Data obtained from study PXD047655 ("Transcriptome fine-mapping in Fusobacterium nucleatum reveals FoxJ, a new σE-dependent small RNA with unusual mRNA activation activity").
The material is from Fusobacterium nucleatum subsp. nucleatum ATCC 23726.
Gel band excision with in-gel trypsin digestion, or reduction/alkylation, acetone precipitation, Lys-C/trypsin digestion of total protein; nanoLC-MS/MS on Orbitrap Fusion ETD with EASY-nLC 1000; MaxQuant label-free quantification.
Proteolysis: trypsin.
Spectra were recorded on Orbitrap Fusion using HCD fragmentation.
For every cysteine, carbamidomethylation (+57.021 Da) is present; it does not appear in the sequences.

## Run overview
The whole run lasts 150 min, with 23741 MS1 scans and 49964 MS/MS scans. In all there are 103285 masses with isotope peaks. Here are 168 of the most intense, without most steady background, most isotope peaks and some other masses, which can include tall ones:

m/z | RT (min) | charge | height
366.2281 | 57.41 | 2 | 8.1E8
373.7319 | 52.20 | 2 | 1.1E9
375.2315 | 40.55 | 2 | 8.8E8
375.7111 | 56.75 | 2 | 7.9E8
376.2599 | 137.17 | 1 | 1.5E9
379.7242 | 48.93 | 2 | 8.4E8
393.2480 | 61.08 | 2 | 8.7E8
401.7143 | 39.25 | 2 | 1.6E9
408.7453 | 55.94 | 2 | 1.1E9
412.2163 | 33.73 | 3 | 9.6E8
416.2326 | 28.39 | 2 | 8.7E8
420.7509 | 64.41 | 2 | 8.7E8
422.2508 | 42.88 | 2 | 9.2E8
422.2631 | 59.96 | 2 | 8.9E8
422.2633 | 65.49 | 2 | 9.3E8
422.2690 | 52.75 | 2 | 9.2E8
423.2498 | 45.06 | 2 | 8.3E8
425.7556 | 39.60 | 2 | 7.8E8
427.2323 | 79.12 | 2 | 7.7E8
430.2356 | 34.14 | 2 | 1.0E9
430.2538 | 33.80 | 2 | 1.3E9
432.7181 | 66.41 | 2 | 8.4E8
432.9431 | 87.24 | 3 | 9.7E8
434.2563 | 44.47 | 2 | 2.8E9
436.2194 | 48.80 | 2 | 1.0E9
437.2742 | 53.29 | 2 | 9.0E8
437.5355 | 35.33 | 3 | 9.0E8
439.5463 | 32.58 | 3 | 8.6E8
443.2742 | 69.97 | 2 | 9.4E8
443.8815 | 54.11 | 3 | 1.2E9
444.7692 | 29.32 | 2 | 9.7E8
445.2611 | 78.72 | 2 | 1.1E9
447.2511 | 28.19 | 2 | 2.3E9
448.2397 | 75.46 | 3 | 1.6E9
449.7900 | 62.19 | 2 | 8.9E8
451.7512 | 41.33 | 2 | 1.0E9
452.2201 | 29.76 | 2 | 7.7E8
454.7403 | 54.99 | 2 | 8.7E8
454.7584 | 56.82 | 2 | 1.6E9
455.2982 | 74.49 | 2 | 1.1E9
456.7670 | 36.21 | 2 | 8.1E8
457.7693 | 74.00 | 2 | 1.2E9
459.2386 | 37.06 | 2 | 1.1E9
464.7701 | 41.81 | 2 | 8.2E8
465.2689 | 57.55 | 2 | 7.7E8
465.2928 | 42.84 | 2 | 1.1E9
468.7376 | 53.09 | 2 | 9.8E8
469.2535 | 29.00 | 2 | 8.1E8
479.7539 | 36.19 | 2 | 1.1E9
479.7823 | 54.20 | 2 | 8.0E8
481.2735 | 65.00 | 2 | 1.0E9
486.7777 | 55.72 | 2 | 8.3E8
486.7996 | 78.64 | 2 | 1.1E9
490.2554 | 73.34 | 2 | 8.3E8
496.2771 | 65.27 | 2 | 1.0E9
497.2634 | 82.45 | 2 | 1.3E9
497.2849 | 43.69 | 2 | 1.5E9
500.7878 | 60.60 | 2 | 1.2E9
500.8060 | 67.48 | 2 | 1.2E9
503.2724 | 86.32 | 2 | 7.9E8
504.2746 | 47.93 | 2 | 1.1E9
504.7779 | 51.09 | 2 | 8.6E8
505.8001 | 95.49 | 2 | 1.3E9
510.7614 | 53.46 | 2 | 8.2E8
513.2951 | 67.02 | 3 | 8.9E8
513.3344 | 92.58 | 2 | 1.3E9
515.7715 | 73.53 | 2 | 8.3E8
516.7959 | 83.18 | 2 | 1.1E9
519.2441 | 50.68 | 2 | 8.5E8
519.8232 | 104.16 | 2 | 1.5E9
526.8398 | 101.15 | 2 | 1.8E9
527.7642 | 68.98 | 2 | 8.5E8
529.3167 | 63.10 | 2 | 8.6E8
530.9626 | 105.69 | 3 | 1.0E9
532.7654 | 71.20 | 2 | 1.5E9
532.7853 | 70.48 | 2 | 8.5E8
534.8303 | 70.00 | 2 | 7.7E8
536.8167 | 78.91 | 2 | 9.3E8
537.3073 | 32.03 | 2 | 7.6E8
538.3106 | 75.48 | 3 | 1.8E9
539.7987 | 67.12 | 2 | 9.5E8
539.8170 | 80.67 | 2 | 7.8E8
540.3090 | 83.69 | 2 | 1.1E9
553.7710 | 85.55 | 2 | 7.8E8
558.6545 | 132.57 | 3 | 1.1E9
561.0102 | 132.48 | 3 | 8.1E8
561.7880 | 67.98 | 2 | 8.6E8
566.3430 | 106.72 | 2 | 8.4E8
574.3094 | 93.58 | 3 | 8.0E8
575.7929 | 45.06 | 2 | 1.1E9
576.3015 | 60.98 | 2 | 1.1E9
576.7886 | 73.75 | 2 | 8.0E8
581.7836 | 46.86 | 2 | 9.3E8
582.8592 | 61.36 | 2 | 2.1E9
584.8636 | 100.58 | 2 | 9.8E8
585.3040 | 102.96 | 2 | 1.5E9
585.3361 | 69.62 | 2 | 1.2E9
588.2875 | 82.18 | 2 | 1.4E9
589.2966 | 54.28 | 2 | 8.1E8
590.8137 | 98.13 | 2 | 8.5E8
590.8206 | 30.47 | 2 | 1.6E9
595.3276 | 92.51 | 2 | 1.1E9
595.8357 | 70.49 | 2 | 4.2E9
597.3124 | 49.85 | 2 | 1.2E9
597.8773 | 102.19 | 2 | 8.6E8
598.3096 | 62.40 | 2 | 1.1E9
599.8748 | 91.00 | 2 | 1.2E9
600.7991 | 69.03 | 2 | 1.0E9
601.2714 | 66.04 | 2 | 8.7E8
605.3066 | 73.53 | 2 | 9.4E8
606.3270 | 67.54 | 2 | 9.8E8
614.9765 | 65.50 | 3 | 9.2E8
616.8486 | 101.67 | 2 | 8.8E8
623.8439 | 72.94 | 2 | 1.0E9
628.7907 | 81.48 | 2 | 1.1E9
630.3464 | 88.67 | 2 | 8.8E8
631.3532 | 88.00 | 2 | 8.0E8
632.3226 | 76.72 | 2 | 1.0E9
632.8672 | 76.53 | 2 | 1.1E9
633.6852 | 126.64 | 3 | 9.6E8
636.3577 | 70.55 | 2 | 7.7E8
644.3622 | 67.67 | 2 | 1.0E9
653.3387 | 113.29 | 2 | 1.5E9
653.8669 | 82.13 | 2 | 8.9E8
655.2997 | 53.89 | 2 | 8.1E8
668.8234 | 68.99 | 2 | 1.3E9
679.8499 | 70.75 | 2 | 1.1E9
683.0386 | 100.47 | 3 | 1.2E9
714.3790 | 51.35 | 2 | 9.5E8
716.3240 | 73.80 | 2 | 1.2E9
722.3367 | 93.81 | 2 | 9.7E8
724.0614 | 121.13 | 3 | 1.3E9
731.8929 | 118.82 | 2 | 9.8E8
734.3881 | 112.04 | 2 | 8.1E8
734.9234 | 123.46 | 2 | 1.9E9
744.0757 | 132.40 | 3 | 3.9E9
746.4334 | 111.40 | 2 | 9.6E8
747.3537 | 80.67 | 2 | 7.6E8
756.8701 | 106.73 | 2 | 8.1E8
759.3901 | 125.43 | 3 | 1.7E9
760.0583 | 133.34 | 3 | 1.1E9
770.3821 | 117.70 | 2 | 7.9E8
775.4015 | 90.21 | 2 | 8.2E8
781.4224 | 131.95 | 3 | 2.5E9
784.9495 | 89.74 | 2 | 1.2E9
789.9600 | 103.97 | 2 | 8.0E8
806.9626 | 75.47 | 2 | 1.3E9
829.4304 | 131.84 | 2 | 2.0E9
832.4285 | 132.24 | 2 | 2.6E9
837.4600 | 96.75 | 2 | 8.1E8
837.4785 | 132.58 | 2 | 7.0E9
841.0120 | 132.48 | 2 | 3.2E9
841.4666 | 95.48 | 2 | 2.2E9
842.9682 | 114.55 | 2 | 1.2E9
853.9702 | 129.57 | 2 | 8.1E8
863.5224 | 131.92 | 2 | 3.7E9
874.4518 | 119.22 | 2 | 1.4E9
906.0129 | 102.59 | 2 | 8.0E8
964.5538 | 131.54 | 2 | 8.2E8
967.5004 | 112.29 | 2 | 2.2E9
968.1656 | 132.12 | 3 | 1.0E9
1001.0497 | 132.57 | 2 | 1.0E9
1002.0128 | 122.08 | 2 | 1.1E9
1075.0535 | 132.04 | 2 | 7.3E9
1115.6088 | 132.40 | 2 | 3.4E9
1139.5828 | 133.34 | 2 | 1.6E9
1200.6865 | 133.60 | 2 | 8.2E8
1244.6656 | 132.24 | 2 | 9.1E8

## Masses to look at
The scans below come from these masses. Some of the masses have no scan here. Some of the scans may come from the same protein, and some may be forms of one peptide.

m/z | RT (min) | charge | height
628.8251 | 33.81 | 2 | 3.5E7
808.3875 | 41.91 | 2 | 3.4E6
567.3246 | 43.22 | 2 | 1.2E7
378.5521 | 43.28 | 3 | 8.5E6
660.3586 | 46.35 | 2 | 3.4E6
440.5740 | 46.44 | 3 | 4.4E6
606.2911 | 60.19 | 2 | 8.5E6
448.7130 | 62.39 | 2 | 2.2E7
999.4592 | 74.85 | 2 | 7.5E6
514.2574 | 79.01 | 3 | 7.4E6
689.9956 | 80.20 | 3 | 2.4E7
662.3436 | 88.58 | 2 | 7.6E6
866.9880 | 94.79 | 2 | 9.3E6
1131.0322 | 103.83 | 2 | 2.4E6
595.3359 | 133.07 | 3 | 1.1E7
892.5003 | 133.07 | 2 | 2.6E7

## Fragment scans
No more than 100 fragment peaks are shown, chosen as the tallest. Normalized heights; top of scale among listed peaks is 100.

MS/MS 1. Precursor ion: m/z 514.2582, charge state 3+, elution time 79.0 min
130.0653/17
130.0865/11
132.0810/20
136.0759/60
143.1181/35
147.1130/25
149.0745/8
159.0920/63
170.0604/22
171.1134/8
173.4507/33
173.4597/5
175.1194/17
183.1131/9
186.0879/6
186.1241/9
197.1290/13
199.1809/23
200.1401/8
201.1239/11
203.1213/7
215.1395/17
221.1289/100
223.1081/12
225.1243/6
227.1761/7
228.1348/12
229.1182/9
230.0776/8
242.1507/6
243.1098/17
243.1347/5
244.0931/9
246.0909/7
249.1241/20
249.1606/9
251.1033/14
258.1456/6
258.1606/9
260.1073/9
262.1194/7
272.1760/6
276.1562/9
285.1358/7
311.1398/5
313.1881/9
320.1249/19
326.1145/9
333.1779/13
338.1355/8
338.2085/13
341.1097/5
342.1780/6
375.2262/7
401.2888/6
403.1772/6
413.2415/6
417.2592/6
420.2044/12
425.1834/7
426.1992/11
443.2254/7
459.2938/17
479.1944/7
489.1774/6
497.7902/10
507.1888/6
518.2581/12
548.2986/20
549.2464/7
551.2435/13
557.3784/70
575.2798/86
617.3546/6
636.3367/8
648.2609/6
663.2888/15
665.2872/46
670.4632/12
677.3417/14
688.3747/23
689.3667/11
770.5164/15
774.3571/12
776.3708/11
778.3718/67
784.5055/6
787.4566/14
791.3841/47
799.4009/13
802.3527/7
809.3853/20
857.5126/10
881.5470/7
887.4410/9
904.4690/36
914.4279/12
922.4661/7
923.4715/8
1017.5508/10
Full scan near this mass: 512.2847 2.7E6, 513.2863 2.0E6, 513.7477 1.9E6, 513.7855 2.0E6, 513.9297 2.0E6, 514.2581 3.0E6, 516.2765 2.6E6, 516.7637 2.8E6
Hits: {"WSSYIINEMNRK": "near certain, 99%"}
From: DUF2207 domain-containing protein (HMPREF0397_0905, D5RCH0)
Peak identities: 130.0865 y1-NH3+ | 136.0759 Imm-Y | 147.1130 y1+ | 159.0920 Imm-W | 417.2592 y3+ | 548.2986 y4+ | 677.3417 y5+ | 774.3571 y6-NH3+ | 791.3841 y6+ | 887.4410 y7-NH3+ | 904.4690 y7+ | 1017.5508 y8+
Likely interfering peptide: TFLNMNMR (2+, m/z 513.75): 175.1194 y1+ | 249.1241 b2+ | 420.2044 y3+ | 551.2435 y4+ | 665.2872 y5+ | 778.3718 y6+

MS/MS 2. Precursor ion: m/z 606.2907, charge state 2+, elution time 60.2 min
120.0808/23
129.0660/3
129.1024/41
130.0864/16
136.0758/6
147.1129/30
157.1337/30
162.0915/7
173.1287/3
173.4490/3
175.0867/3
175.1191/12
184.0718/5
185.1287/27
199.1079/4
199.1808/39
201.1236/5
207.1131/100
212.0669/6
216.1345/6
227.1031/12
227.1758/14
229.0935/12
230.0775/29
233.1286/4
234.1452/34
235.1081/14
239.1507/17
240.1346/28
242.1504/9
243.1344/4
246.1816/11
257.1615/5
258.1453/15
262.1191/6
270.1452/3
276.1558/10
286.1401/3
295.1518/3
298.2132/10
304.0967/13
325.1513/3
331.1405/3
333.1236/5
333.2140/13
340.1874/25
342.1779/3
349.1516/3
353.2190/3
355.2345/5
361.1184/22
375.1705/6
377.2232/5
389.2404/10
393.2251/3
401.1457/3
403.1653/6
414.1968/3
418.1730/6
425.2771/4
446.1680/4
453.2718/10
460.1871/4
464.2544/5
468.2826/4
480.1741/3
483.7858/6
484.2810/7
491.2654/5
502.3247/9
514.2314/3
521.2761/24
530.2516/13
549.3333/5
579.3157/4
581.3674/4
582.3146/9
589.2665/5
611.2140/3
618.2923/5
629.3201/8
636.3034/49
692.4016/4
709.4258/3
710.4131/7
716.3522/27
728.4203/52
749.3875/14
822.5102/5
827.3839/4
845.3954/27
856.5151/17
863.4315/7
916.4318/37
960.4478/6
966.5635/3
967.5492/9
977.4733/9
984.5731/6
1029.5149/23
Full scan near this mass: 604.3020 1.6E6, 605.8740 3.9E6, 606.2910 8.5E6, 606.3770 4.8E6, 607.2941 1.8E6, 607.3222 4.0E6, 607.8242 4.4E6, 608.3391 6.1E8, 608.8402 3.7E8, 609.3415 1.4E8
Hits: {"SFNNLN[Deamidated]GMVSK": "near certain, 99%"}
From: DUF2207 domain-containing protein (HMPREF0397_0905, D5RCH0)
Peak identities: 120.0808 Imm-F | 129.1024 y1-H2O+ | 130.0864 y1-NH3+ | 147.1129 y1+ | 207.1131 a2+ | 216.1345 y2-H2O+ | 234.1452 y2+ | 235.1081 b2+ | 286.1401 internal LN[Deamidated]G | 304.0967 internal N[Deamidated]GM | 331.1405 b3-H2O+ | 333.2140 y3+ | 342.1779 internal NNL | 349.1516 b3+ | 375.1705 internal GMVS | 403.1653 internal N[Deamidated]GMV | 446.1680 b4-NH3+ | 464.2544 y4+ | 521.2761 y5+ | 618.2923 y6-H2O+ | 636.3034 y6+ | 749.3875 y7+ | 863.4315 y8+ | 960.4478 y9-NH3+ | 977.4733 y9+

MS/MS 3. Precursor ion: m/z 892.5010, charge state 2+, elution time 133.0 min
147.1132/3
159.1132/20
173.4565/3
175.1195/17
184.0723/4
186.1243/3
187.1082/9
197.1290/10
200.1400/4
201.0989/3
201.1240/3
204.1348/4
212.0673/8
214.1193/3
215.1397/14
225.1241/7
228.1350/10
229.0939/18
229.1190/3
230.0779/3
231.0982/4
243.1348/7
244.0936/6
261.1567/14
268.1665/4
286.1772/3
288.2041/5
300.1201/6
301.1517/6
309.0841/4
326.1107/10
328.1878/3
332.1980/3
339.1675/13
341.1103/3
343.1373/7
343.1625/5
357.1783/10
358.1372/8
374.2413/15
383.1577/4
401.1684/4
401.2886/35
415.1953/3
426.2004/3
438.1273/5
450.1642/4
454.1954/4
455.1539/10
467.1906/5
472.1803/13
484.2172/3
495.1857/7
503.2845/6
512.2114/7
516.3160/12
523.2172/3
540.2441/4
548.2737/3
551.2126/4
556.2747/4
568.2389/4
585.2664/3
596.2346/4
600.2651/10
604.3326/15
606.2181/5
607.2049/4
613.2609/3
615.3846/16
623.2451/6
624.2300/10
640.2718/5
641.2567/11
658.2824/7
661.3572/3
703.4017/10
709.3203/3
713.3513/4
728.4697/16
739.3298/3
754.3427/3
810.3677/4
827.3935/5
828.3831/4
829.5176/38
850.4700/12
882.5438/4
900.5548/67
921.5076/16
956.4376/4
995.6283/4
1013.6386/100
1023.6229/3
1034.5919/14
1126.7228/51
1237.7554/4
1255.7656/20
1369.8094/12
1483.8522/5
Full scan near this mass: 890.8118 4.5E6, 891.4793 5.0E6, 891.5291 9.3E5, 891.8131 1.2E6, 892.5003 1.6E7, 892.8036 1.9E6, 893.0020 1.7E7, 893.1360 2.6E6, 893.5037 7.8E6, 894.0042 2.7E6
Hits: {"SVNNNEILATIVDLIR": "near certain, 99%"}
From: DUF2207 domain-containing protein (HMPREF0397_0905, D5RCH0)
Peak identities: 159.1132 a2+ | 175.1195 y1+ | 186.1243 internal VN-CO | 187.1082 b2+ | 197.1290 internal TI-H2O | 201.0989 internal NN-CO | 201.1240 internal DL-CO | 214.1193 internal VN | 215.1397 internal TI | 225.1241 internal EI-H2O | 229.0939 internal NN | 229.1190 internal DL | 243.1348 internal EI | 244.0936 internal NE | 268.1665 internal LAT-H2O | 286.1772 internal LAT | 288.2041 y2+ | 301.1517 b3+ | 328.1878 internal IVD | 339.1675 internal NEI-H2O | 343.1373 internal NNN | 357.1783 internal NEI | 358.1372 internal NNE | 401.2886 y3+ | 415.1953 b4+ | 472.1803 internal NNNE | 512.2114 b5-NH3+ | 516.3160 y4+ | 615.3846 y5+ | 640.2718 b6-H2O+ | 641.2567 b6-NH3+ | 658.2824 b6+ | 728.4697 y6+ | 754.3427 b7-NH3+ | 829.5176 y7+ | 882.5438 y8-H2O+ | 900.5548 y8+ | 995.6283 y9-H2O+ | 1013.6386 y9+ | 1126.7228 y10+ | 1237.7554 y11-H2O+ | 1255.7656 y11+ | 1369.8094 y12+ | 1483.8522 y13+

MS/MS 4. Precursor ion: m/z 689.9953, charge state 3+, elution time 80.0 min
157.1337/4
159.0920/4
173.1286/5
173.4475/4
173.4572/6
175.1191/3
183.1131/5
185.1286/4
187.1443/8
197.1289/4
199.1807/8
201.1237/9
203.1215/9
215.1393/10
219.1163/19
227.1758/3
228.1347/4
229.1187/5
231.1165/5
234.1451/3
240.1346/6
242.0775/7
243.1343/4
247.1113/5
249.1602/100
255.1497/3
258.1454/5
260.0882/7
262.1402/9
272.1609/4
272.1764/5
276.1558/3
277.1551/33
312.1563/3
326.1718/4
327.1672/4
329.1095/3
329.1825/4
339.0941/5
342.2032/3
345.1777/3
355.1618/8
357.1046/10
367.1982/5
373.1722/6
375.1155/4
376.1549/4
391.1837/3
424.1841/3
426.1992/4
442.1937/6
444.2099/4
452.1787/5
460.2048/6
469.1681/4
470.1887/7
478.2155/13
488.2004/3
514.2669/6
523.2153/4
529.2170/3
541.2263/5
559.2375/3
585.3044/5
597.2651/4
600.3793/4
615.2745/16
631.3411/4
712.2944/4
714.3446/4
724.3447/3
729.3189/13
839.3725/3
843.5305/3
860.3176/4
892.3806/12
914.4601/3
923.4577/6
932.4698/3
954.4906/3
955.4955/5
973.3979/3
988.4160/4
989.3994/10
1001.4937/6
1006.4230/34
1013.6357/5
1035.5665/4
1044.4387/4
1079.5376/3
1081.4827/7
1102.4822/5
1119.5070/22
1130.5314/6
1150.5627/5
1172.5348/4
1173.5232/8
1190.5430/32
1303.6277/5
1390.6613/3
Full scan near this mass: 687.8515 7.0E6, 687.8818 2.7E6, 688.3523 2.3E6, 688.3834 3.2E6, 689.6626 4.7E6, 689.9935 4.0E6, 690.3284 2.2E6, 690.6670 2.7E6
Hits: no peptide assigned

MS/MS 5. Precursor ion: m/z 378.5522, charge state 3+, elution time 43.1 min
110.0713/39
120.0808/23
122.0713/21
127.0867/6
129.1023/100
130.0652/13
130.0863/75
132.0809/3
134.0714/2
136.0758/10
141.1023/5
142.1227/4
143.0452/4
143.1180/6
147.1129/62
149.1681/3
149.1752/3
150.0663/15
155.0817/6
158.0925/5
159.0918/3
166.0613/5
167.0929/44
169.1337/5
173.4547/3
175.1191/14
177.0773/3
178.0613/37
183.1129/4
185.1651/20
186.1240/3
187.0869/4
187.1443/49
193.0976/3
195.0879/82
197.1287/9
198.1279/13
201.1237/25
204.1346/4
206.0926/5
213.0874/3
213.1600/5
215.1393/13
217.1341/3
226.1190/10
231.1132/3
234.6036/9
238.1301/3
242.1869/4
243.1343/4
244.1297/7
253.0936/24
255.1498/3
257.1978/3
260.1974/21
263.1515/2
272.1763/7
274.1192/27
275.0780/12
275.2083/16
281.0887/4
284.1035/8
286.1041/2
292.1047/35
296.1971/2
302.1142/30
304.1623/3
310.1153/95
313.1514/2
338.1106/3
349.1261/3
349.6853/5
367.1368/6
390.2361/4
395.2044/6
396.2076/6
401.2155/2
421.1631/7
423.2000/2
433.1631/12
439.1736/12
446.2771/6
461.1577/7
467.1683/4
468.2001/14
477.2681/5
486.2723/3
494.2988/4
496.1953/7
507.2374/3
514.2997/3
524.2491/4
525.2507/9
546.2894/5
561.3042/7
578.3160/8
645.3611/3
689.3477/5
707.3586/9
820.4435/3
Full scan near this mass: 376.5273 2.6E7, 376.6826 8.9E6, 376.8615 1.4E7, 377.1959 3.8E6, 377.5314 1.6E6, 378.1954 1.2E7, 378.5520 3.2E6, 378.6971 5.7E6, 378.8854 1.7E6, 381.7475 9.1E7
Hits: {"VLTLETSDKK": "near certain, 99%"}
From: DUF2207 domain-containing protein (HMPREF0397_0905, D5RCH0)
Peak identities: 129.1023 y1-H2O+ | 130.0863 y1-NH3+ | 147.1129 y1+ | 185.1651 a2+ | 213.1600 b2+ | 257.1978 y2-H2O+ | 275.2083 y2+ | 296.1971 b3-H2O+ | 390.2361 y3+ | 477.2681 y4+ | 578.3160 y5+ | 689.3477 y6-H2O+ | 707.3586 y6+ | 820.4435 y7+

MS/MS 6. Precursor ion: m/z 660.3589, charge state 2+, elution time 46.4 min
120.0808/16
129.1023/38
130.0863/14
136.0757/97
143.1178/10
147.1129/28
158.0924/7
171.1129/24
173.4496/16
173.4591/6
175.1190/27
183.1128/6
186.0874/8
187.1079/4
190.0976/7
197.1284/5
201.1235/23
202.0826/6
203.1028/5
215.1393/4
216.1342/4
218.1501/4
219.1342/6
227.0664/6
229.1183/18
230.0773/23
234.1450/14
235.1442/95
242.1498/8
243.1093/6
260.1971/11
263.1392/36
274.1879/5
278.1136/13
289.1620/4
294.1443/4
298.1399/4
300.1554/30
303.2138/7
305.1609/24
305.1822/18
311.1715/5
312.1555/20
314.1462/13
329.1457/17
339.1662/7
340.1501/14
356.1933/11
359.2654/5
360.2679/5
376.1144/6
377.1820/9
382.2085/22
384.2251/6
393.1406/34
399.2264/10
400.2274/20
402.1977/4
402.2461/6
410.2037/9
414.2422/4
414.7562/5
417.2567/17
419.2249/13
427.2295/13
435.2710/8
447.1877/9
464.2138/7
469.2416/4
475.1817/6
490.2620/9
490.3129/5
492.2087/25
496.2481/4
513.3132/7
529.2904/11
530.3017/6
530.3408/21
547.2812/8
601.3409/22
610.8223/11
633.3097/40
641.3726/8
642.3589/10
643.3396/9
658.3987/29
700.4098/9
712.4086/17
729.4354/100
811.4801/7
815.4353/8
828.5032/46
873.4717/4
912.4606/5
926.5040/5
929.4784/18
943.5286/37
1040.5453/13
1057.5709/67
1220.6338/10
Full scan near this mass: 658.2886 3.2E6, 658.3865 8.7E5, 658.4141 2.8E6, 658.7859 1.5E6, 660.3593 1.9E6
Hits: {"VYNDVAQLNRK": "near certain, 99%"}
From: DUF2207 domain-containing protein (HMPREF0397_0905, D5RCH0)
Peak identities: 129.1023 y1-H2O+ | 130.0863 y1-NH3+ | 136.0757 Imm-Y | 143.1178 internal VA-CO | 147.1129 y1+ | 171.1129 internal VA | 202.0826 internal ND-CO | 230.0773 internal ND | 235.1442 a2+ | 242.1498 internal QL | 263.1392 b2+ | 278.1136 internal YN | 303.2138 y2+ | 329.1457 internal NDV | 356.1933 internal QLN | 377.1820 b3+ | 393.1406 internal YND | 400.2274 y3-NH3+ | 414.7562 y7++ | 417.2567 y3+ | 427.2295 internal AQLN | 464.2138 a4+ | 475.1817 b4-NH3+ | 492.2087 b4+ | 513.3132 y4-NH3+ | 529.2904 y9++ | 530.3408 y4+ | 610.8223 y10++ | 641.3726 y5-NH3+ | 658.3987 y5+ | 712.4086 y6-NH3+ | 729.4354 y6+ | 811.4801 y7-NH3+ | 828.5032 y7+ | 926.5040 y8-NH3+ | 943.5286 y8+ | 1040.5453 y9-NH3+ | 1057.5709 y9+ | 1220.6338 y10+

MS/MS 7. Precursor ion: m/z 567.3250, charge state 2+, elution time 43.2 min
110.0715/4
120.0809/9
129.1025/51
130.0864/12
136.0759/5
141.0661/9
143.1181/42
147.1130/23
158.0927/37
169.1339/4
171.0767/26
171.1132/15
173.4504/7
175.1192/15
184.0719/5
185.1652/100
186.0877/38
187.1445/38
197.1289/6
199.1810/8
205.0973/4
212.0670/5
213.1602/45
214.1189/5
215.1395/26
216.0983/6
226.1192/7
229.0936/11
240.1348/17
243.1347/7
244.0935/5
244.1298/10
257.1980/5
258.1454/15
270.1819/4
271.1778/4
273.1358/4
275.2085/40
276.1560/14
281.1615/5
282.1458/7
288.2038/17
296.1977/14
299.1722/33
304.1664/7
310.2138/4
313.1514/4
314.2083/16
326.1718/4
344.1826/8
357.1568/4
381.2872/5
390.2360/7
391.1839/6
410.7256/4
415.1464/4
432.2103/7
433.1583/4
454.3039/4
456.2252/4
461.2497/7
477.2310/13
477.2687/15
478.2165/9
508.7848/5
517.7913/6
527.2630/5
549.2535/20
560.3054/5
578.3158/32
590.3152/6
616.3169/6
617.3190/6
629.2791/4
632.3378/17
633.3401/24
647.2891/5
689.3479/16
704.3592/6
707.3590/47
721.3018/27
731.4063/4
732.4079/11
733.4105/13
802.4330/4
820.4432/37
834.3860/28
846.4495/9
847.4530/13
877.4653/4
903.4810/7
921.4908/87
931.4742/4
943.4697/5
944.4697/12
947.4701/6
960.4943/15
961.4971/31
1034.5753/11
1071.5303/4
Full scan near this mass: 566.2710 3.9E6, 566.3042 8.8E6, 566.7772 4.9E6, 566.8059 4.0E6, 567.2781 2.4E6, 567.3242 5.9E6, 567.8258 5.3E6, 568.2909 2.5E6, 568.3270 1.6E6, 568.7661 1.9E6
Same neutral mass as scan 5, in a different charge state and at about the same time. Recurring here: that scan's b2+, y1+, y2+, y3+, y4+, y5+, y6+ and y7+.
Hits: {"VLTLETSDKK": "near certain, 99%"}
From: DUF2207 domain-containing protein (HMPREF0397_0905, D5RCH0)
Peak identities: 129.1025 y1-H2O+ | 130.0864 y1-NH3+ | 147.1130 y1+ | 185.1652 a2+ | 213.1602 b2+ | 257.1980 y2-H2O+ | 275.2085 y2+ | 296.1977 b3-H2O+ | 314.2083 b3+ | 326.1718 internal TLE-H2O | 344.1826 internal TLE | 390.2360 y3+ | 410.7256 y7++ | 432.2103 internal TSDK | 433.1583 internal ETSD | 461.2497 y8++ | 477.2687 y4+ | 508.7848 y9-H2O++ | 517.7913 y9++ | 560.3054 y5-H2O+ | 578.3158 y5+ | 689.3479 y6-H2O+ | 707.3590 y6+ | 802.4330 y7-H2O+ | 820.4432 y7+ | 903.4810 y8-H2O+ | 921.4908 y8+ | 1034.5753 y9+

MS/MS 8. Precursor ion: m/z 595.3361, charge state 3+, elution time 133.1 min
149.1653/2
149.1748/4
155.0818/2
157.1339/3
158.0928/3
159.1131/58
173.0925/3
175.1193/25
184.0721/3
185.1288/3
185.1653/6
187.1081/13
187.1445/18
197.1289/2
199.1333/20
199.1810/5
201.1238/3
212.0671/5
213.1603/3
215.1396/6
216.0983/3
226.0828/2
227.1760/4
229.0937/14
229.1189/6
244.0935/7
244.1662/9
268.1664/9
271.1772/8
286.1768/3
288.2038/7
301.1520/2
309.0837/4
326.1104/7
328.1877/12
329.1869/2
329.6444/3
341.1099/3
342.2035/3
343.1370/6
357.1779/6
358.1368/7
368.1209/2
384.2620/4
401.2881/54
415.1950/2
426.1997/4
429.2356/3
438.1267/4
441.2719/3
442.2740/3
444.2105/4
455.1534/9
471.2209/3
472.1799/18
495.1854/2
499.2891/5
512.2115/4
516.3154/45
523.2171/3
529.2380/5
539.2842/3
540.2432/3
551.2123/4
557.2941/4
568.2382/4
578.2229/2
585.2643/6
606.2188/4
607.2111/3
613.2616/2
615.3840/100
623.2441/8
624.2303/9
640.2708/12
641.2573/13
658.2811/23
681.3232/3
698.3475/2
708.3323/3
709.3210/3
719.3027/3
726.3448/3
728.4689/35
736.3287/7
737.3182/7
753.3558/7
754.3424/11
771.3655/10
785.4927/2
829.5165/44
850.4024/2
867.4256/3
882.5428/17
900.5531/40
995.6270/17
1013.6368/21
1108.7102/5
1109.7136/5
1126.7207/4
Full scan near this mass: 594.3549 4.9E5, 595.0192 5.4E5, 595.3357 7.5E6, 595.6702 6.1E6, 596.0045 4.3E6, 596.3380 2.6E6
Same neutral mass as scan 3, at another charge and at about the same time. Shared peaks include scan 3's y3+, y4+, y5+, y6+, y7+, y8+, y9+ and y10+.
Hits: {"SVNNNEILATIVDLIR": "near certain, 99%"}
From: DUF2207 domain-containing protein (HMPREF0397_0905, D5RCH0)
Peak identities: 155.0818 internal AT-H2O | 157.1339 internal LA-CO | 158.0928 y1-NH3+ | 159.1131 a2+ | 173.0925 internal AT | 175.1193 y1+ | 185.1288 internal LA | 185.1653 internal IV-CO | 187.1081 b2+ | 187.1445 internal TI-CO | 197.1289 internal TI-H2O | 199.1810 internal IL-CO | 201.1238 internal DL-CO | 213.1603 internal IV | 215.1396 internal TI | 216.0983 internal NE-CO | 226.0828 internal NE-H2O | 227.1760 internal IL | 229.0937 internal NN | 229.1189 internal DL | 244.0935 internal NE | 268.1664 internal LAT-H2O | 271.1772 y2-NH3+ | 286.1768 internal LAT | 288.2038 y2+ | 301.1520 b3+ | 328.1877 internal IVD | 342.2035 internal DLI | 343.1370 internal NNN | 357.1779 internal NEI | 358.1368 internal NNE | 384.2620 y3-NH3+ | 401.2881 y3+ | 415.1950 b4+ | 429.2356 internal TIVD | 441.2719 internal IVDL | 471.2209 internal NNEI | 472.1799 internal NNNE | 499.2891 y4-NH3+ | 512.2115 b5-NH3+ | 516.3154 y4+ | 529.2380 b5+ | 615.3840 y5+ | 640.2708 b6-H2O+ | 641.2573 b6-NH3+ | 658.2811 b6+ | 728.4689 y6+ | 753.3558 b7-H2O+ | 754.3424 b7-NH3+ | 771.3655 b7+ | 829.5165 y7+ | 867.4256 b8-NH3+ | 882.5428 y8-H2O+ | 900.5531 y8+ | 995.6270 y9-H2O+ | 1013.6368 y9+ | 1108.7102 y10-H2O+ | 1109.7136 y10-H2O+ isotope | 1126.7207 y10+

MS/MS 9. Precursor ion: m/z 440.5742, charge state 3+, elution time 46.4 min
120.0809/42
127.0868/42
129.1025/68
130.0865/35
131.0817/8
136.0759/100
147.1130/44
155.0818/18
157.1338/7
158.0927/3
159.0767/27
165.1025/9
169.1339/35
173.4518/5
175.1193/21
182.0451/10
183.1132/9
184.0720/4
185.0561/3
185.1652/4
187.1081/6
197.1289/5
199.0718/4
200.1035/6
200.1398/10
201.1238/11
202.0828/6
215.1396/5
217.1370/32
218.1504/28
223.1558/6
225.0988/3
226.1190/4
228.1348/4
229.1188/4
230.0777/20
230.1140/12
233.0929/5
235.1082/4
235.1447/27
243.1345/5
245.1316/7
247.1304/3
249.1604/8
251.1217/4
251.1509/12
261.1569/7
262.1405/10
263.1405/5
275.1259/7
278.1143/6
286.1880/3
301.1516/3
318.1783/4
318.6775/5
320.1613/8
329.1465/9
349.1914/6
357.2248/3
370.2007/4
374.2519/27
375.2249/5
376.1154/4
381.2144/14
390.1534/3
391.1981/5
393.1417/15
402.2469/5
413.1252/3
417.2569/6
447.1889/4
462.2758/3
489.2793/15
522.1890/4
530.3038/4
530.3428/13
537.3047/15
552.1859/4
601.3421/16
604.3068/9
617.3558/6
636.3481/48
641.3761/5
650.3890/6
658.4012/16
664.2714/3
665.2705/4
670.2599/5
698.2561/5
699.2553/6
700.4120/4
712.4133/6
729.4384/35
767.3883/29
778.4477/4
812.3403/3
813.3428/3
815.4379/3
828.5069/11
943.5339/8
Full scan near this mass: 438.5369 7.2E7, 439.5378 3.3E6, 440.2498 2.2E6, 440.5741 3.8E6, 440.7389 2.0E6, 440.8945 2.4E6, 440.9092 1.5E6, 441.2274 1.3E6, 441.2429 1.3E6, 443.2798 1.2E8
Same neutral mass as scan 6, in a different charge state and at about the same time. Shared peaks include that scan's b2+, y1+, y3+, y4+, y5+, y6+, y7+ and y8+.
Hits: {"VYNDVAQLNRK": "near certain, 99%"}
From: DUF2207 domain-containing protein (HMPREF0397_0905, D5RCH0)
Peak identities: 129.1025 y1-H2O+ | 130.0865 y1-NH3+ | 136.0759 Imm-Y | 147.1130 y1+ | 235.1447 a2+ | 245.1316 b2-H2O+ | 263.1405 b2+ | 286.1880 y2-NH3+ | 329.1465 internal NDV | 349.1914 a3+ | 393.1417 internal YND | 417.2569 y3+ | 530.3428 y4+ | 641.3761 y5-NH3+ | 658.4012 y5+ | 712.4133 y6-NH3+ | 729.4384 y6+ | 828.5069 y7+ | 943.5339 y8+

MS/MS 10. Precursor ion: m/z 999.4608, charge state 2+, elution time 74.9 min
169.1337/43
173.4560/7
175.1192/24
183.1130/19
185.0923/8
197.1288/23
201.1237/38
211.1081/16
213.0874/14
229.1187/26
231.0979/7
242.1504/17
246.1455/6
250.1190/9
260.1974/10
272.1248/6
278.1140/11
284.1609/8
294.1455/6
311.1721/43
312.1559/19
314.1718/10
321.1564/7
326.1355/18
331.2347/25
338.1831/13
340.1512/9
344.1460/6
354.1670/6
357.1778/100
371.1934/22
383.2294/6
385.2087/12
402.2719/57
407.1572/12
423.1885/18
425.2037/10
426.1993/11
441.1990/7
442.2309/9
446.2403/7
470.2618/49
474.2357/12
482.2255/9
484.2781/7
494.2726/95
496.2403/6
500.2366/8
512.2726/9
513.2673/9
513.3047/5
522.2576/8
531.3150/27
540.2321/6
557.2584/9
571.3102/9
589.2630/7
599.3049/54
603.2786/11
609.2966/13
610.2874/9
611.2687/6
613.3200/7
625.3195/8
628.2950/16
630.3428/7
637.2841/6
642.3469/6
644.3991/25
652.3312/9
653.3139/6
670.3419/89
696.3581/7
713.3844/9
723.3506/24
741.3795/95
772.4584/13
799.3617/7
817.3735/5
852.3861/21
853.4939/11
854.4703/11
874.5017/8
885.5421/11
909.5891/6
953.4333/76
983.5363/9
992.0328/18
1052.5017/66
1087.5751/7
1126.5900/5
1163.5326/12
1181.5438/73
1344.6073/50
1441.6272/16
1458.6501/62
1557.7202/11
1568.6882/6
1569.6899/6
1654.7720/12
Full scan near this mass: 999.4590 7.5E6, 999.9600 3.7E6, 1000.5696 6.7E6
Hits: {"EVDPVNYEVTENDGVYR": "near certain, 99%"}
From: DUF2207 domain-containing protein (HMPREF0397_0905, D5RCH0)
Peak identities: 175.1192 y1+ | 201.1237 a2+ | 211.1081 b2-H2O+ | 229.1187 b2+ | 272.1248 internal DGV | 311.1721 internal PVN | 312.1559 internal VDP | 321.1564 y2-NH3+ | 326.1355 b3-H2O+ | 338.1831 y2+ | 344.1460 b3+ | 407.1572 internal NYE | 423.1885 b4-H2O+ | 426.1993 internal DPVN | 441.1990 b4+ | 474.2357 internal PVNY | 494.2726 y4+ | 522.2576 b5-H2O+ | 603.2786 internal PVNYE | 609.2966 y5+ | 637.2841 b6-NH3+ | 799.3617 b7-H2O+ | 817.3735 b7+ | 852.3861 y7+ | 953.4333 y8+ | 1052.5017 y9+ | 1163.5326 y10-H2O+ | 1181.5438 y10+ | 1344.6073 y11+ | 1441.6272 y12-NH3+ | 1458.6501 y12+ | 1557.7202 y13+ | 1654.7720 y14+

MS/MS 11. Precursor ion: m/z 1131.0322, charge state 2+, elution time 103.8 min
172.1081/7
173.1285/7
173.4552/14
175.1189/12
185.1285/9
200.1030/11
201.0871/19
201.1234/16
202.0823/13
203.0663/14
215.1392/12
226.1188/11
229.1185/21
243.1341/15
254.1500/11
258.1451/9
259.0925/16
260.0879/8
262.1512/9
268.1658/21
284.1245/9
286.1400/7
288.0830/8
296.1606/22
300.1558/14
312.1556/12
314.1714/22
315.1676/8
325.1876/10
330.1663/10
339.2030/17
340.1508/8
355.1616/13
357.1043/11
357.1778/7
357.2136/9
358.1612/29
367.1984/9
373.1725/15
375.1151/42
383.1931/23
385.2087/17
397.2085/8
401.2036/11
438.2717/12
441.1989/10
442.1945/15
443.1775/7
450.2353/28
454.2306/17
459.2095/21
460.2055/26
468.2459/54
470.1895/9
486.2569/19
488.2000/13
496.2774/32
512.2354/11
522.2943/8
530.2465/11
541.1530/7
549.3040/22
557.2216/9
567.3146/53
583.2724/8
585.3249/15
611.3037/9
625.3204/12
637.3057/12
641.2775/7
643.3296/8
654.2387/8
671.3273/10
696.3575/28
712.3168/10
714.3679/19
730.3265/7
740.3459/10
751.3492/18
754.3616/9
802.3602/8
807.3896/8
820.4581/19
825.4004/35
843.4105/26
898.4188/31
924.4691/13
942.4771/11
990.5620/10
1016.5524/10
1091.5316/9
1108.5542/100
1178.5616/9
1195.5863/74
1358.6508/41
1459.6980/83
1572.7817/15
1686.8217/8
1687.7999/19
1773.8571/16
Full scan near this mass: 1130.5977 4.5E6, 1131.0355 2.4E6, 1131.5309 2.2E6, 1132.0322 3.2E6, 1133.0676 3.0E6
Hits: {"DSDGISNITYSPIFNNNFSR": "near certain, 99%"}
From: DUF2207 domain-containing protein (HMPREF0397_0905, D5RCH0)
Peak identities: 175.1189 y1+ | 203.0663 b2+ | 258.1451 internal GIS | 260.0879 internal SDG | 262.1512 y2+ | 286.1400 internal DGI | 315.1676 internal ISN | 357.1043 b4-H2O+ | 373.1725 internal SDGI | 375.1151 b4+ | 460.2055 a5+ | 470.1895 b5-H2O+ | 488.2000 b5+ | 557.2216 b6-H2O+ | 637.3057 y5+ | 751.3492 y6+ | 802.3602 b8+ | 898.4188 y7+ | 1091.5316 y9-NH3+ | 1108.5542 y9+ | 1178.5616 y10-NH3+ | 1195.5863 y10+ | 1358.6508 y11+ | 1459.6980 y12+ | 1572.7817 y13+ | 1686.8217 y14+ | 1773.8571 y15+

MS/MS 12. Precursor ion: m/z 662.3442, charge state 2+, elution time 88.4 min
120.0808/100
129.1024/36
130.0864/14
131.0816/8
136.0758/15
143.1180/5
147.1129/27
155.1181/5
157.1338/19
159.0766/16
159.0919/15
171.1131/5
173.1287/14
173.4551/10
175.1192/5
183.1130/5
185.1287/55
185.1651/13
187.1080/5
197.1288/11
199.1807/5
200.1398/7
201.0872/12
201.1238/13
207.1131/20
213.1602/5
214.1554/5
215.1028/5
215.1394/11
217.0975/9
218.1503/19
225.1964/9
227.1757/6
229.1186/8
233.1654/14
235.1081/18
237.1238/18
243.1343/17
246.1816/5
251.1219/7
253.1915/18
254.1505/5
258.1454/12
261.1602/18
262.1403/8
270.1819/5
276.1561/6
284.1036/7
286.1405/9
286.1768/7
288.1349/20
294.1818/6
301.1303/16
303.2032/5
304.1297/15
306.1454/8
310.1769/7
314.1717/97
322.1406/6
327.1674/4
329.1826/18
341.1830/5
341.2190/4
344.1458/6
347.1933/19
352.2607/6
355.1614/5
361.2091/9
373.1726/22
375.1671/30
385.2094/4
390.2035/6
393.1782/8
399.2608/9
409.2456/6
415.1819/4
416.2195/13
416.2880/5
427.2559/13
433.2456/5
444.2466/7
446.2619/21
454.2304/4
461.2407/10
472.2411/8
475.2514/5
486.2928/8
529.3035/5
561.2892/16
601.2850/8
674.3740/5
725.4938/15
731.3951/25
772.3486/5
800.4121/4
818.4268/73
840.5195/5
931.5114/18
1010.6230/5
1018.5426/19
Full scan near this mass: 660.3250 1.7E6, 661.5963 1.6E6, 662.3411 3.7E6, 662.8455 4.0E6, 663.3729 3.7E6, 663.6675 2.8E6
Hits: {"ASFSISGLDVEAK": "near certain, 99%"}
From: DUF2207 domain-containing protein (HMPREF0397_0905, D5RCH0)
Peak identities: 120.0808 Imm-F | 129.1024 y1-H2O+ | 130.0864 y1-NH3+ | 131.0816 a2+ | 147.1129 y1+ | 159.0766 b2+ | 200.1398 y2-H2O+ | 201.1238 y2-NH3+ | 218.1503 y2+ | 258.1454 internal ISG | 286.1405 internal GLD | 288.1349 b3-H2O+ | 304.1297 internal SFS-H2O | 306.1454 b3+ | 322.1406 internal SFS | 329.1826 y3-H2O+ | 344.1458 internal DVE | 347.1933 y3+ | 373.1726 internal SGLD | 375.1671 b4-H2O+ | 385.2094 internal GLDV | 393.1782 b4+ | 415.1819 internal DVEA | 446.2619 y4+ | 561.2892 y5+ | 674.3740 y6+ | 731.3951 y7+ | 800.4121 y8-H2O+ | 818.4268 y8+ | 931.5114 y9+ | 1018.5426 y10+

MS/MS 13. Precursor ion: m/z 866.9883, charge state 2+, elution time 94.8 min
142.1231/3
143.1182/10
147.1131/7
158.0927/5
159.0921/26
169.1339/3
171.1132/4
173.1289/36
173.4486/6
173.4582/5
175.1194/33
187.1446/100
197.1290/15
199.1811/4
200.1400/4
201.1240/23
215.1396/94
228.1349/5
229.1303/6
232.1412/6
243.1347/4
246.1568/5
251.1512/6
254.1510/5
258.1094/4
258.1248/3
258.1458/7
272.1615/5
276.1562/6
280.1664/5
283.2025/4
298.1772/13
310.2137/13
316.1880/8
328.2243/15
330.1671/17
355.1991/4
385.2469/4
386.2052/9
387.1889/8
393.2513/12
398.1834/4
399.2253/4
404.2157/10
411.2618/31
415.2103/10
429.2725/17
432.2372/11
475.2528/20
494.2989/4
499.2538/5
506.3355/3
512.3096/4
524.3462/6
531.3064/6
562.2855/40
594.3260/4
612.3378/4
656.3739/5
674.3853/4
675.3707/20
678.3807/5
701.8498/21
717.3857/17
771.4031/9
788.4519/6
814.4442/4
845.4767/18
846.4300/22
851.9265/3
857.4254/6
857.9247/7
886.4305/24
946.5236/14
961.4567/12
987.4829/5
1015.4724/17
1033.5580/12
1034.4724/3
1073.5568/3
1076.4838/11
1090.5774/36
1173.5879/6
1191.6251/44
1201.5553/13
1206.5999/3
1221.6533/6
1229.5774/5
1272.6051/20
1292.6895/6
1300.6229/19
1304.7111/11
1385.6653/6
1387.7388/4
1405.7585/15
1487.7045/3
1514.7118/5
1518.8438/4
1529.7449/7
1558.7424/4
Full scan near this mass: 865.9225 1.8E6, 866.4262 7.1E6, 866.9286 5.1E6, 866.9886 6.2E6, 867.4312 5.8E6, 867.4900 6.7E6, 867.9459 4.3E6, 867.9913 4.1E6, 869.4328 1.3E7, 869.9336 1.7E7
Hits: {"TIITLTGSTGLLSAQEK": "near certain, 99%"}
From: DUF2207 domain-containing protein (HMPREF0397_0905, D5RCH0)
Peak identities: 143.1182 internal GL-CO | 147.1131 y1+ | 171.1132 internal GL | 173.1289 internal LS-CO | 187.1446 a2+ | 197.1290 b2-H2O+ | 201.1240 internal LS | 215.1396 b2+ | 254.1510 internal LTG-H2O | 258.1094 internal QE | 258.1458 y2-H2O+ | 272.1615 internal LTG | 276.1562 y2+ | 298.1772 internal TLT-H2O | 310.2137 b3-H2O+ | 316.1880 internal TLT | 328.2243 b3+ | 385.2469 internal TGLL | 386.2052 y3-H2O+ | 387.1889 y3-NH3+ | 404.2157 y3+ | 411.2618 b4-H2O+ | 429.2725 b4+ | 475.2528 y4+ | 524.3462 b5-H2O+ | 562.2855 y5+ | 675.3707 y6+ | 788.4519 y7+ | 845.4767 y8+ | 946.5236 y9+ | 1033.5580 y10+ | 1073.5568 y11-NH3+ | 1090.5774 y11+ | 1191.6251 y12+ | 1304.7111 y13+ | 1387.7388 y14-H2O+ | 1405.7585 y14+ | 1518.8438 y15+

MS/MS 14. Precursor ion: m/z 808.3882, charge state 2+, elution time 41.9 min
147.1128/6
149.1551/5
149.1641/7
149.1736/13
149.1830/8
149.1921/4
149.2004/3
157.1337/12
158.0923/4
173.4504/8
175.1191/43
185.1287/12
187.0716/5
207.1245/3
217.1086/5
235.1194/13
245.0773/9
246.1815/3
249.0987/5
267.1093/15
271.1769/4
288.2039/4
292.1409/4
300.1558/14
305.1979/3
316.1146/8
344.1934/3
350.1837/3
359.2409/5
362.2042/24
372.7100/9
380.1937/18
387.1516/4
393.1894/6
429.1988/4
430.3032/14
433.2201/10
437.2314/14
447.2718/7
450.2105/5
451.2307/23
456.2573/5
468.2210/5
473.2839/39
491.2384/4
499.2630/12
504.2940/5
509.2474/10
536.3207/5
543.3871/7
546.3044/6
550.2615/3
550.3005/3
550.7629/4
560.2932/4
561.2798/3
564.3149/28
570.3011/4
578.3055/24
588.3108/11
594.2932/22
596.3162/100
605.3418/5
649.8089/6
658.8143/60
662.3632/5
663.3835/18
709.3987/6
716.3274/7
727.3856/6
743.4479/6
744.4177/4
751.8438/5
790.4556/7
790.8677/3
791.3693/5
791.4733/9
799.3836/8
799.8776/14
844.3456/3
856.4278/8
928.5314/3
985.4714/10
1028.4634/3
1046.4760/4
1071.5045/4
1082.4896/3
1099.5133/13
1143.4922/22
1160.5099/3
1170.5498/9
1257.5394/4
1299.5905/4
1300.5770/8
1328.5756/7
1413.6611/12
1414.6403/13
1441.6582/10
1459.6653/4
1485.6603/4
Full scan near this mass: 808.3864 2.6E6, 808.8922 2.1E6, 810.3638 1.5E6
Hits: {"LADEANEERDNALR": "near certain, 99%"}
From: DUF2207 domain-containing protein (HMPREF0397_0905, D5RCH0)
Peak identities: 157.1337 a2+ | 158.0923 y1-NH3+ | 175.1191 y1+ | 185.1287 b2+ | 187.0716 internal AD | 245.0773 internal DE | 271.1769 y2-NH3+ | 288.2039 y2+ | 300.1558 b3+ | 316.1146 internal ADE | 359.2409 y3+ | 387.1516 internal ADEA | 429.1988 b4+ | 437.2314 y7++ | 456.2573 y4-NH3+ | 473.2839 y4+ | 550.2615 y9-NH3++ | 550.7629 y9-NH3++ isotope | 570.3011 y5-H2O+ | 588.3108 y5+ | 594.2932 y10++ | 649.8089 y11-H2O++ | 658.8143 y11++ | 716.3274 y12++ | 727.3856 y6-NH3+ | 744.4177 y6+ | 751.8438 y13++ | 799.3836 prec-H2O++ | 799.8776 prec-NH3++ | 856.4278 y7-NH3+ | 985.4714 y8-NH3+ | 1028.4634 b9+ | 1099.5133 y9-NH3+ | 1143.4922 b10+ | 1170.5498 y10-NH3+ | 1257.5394 b11+ | 1299.5905 y11-NH3+ | 1300.5770 a12+ | 1328.5756 b12+ | 1413.6611 a13+ | 1441.6582 b13+ | 1485.6603 y13-NH3+

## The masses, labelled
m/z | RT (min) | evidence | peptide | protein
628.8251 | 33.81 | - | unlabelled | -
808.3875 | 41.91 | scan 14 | LADEANEERDNALR | DUF2207 domain-containing protein (D5RCH0)
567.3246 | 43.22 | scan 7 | VLTLETSDKK | DUF2207 domain-containing protein (D5RCH0)
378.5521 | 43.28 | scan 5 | VLTLETSDKK | DUF2207 domain-containing protein (D5RCH0)
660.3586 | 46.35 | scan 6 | VYNDVAQLNRK | DUF2207 domain-containing protein (D5RCH0)
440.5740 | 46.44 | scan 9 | VYNDVAQLNRK | DUF2207 domain-containing protein (D5RCH0)
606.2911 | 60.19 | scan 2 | SFNNLN[Deamidated]GMVSK | DUF2207 domain-containing protein (D5RCH0)
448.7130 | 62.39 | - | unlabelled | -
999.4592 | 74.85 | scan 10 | EVDPVNYEVTENDGVYR | DUF2207 domain-containing protein (D5RCH0)
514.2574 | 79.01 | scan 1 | WSSYIINEMNRK | DUF2207 domain-containing protein (D5RCH0)
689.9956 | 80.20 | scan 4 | unlabelled | -
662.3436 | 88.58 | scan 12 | ASFSISGLDVEAK | DUF2207 domain-containing protein (D5RCH0)
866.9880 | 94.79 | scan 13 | TIITLTGSTGLLSAQEK | DUF2207 domain-containing protein (D5RCH0)
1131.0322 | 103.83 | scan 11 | DSDGISNITYSPIFNNNFSR | DUF2207 domain-containing protein (D5RCH0)
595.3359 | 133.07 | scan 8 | SVNNNEILATIVDLIR | DUF2207 domain-containing protein (D5RCH0)
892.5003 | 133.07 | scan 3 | SVNNNEILATIVDLIR | DUF2207 domain-containing protein (D5RCH0)

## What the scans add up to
- Scans 1, 2, 3, 5, 6, 7, 8, 9, 10, 11, 12, 13 and 14: 10 peptides of DUF2207 domain-containing protein (HMPREF0397_0905, D5RCH0). These scans cover residues 21-33, 89-105, 131-141, 238-251, 318-333, 336-362, 400-411 and 535-565 of its 606 residues.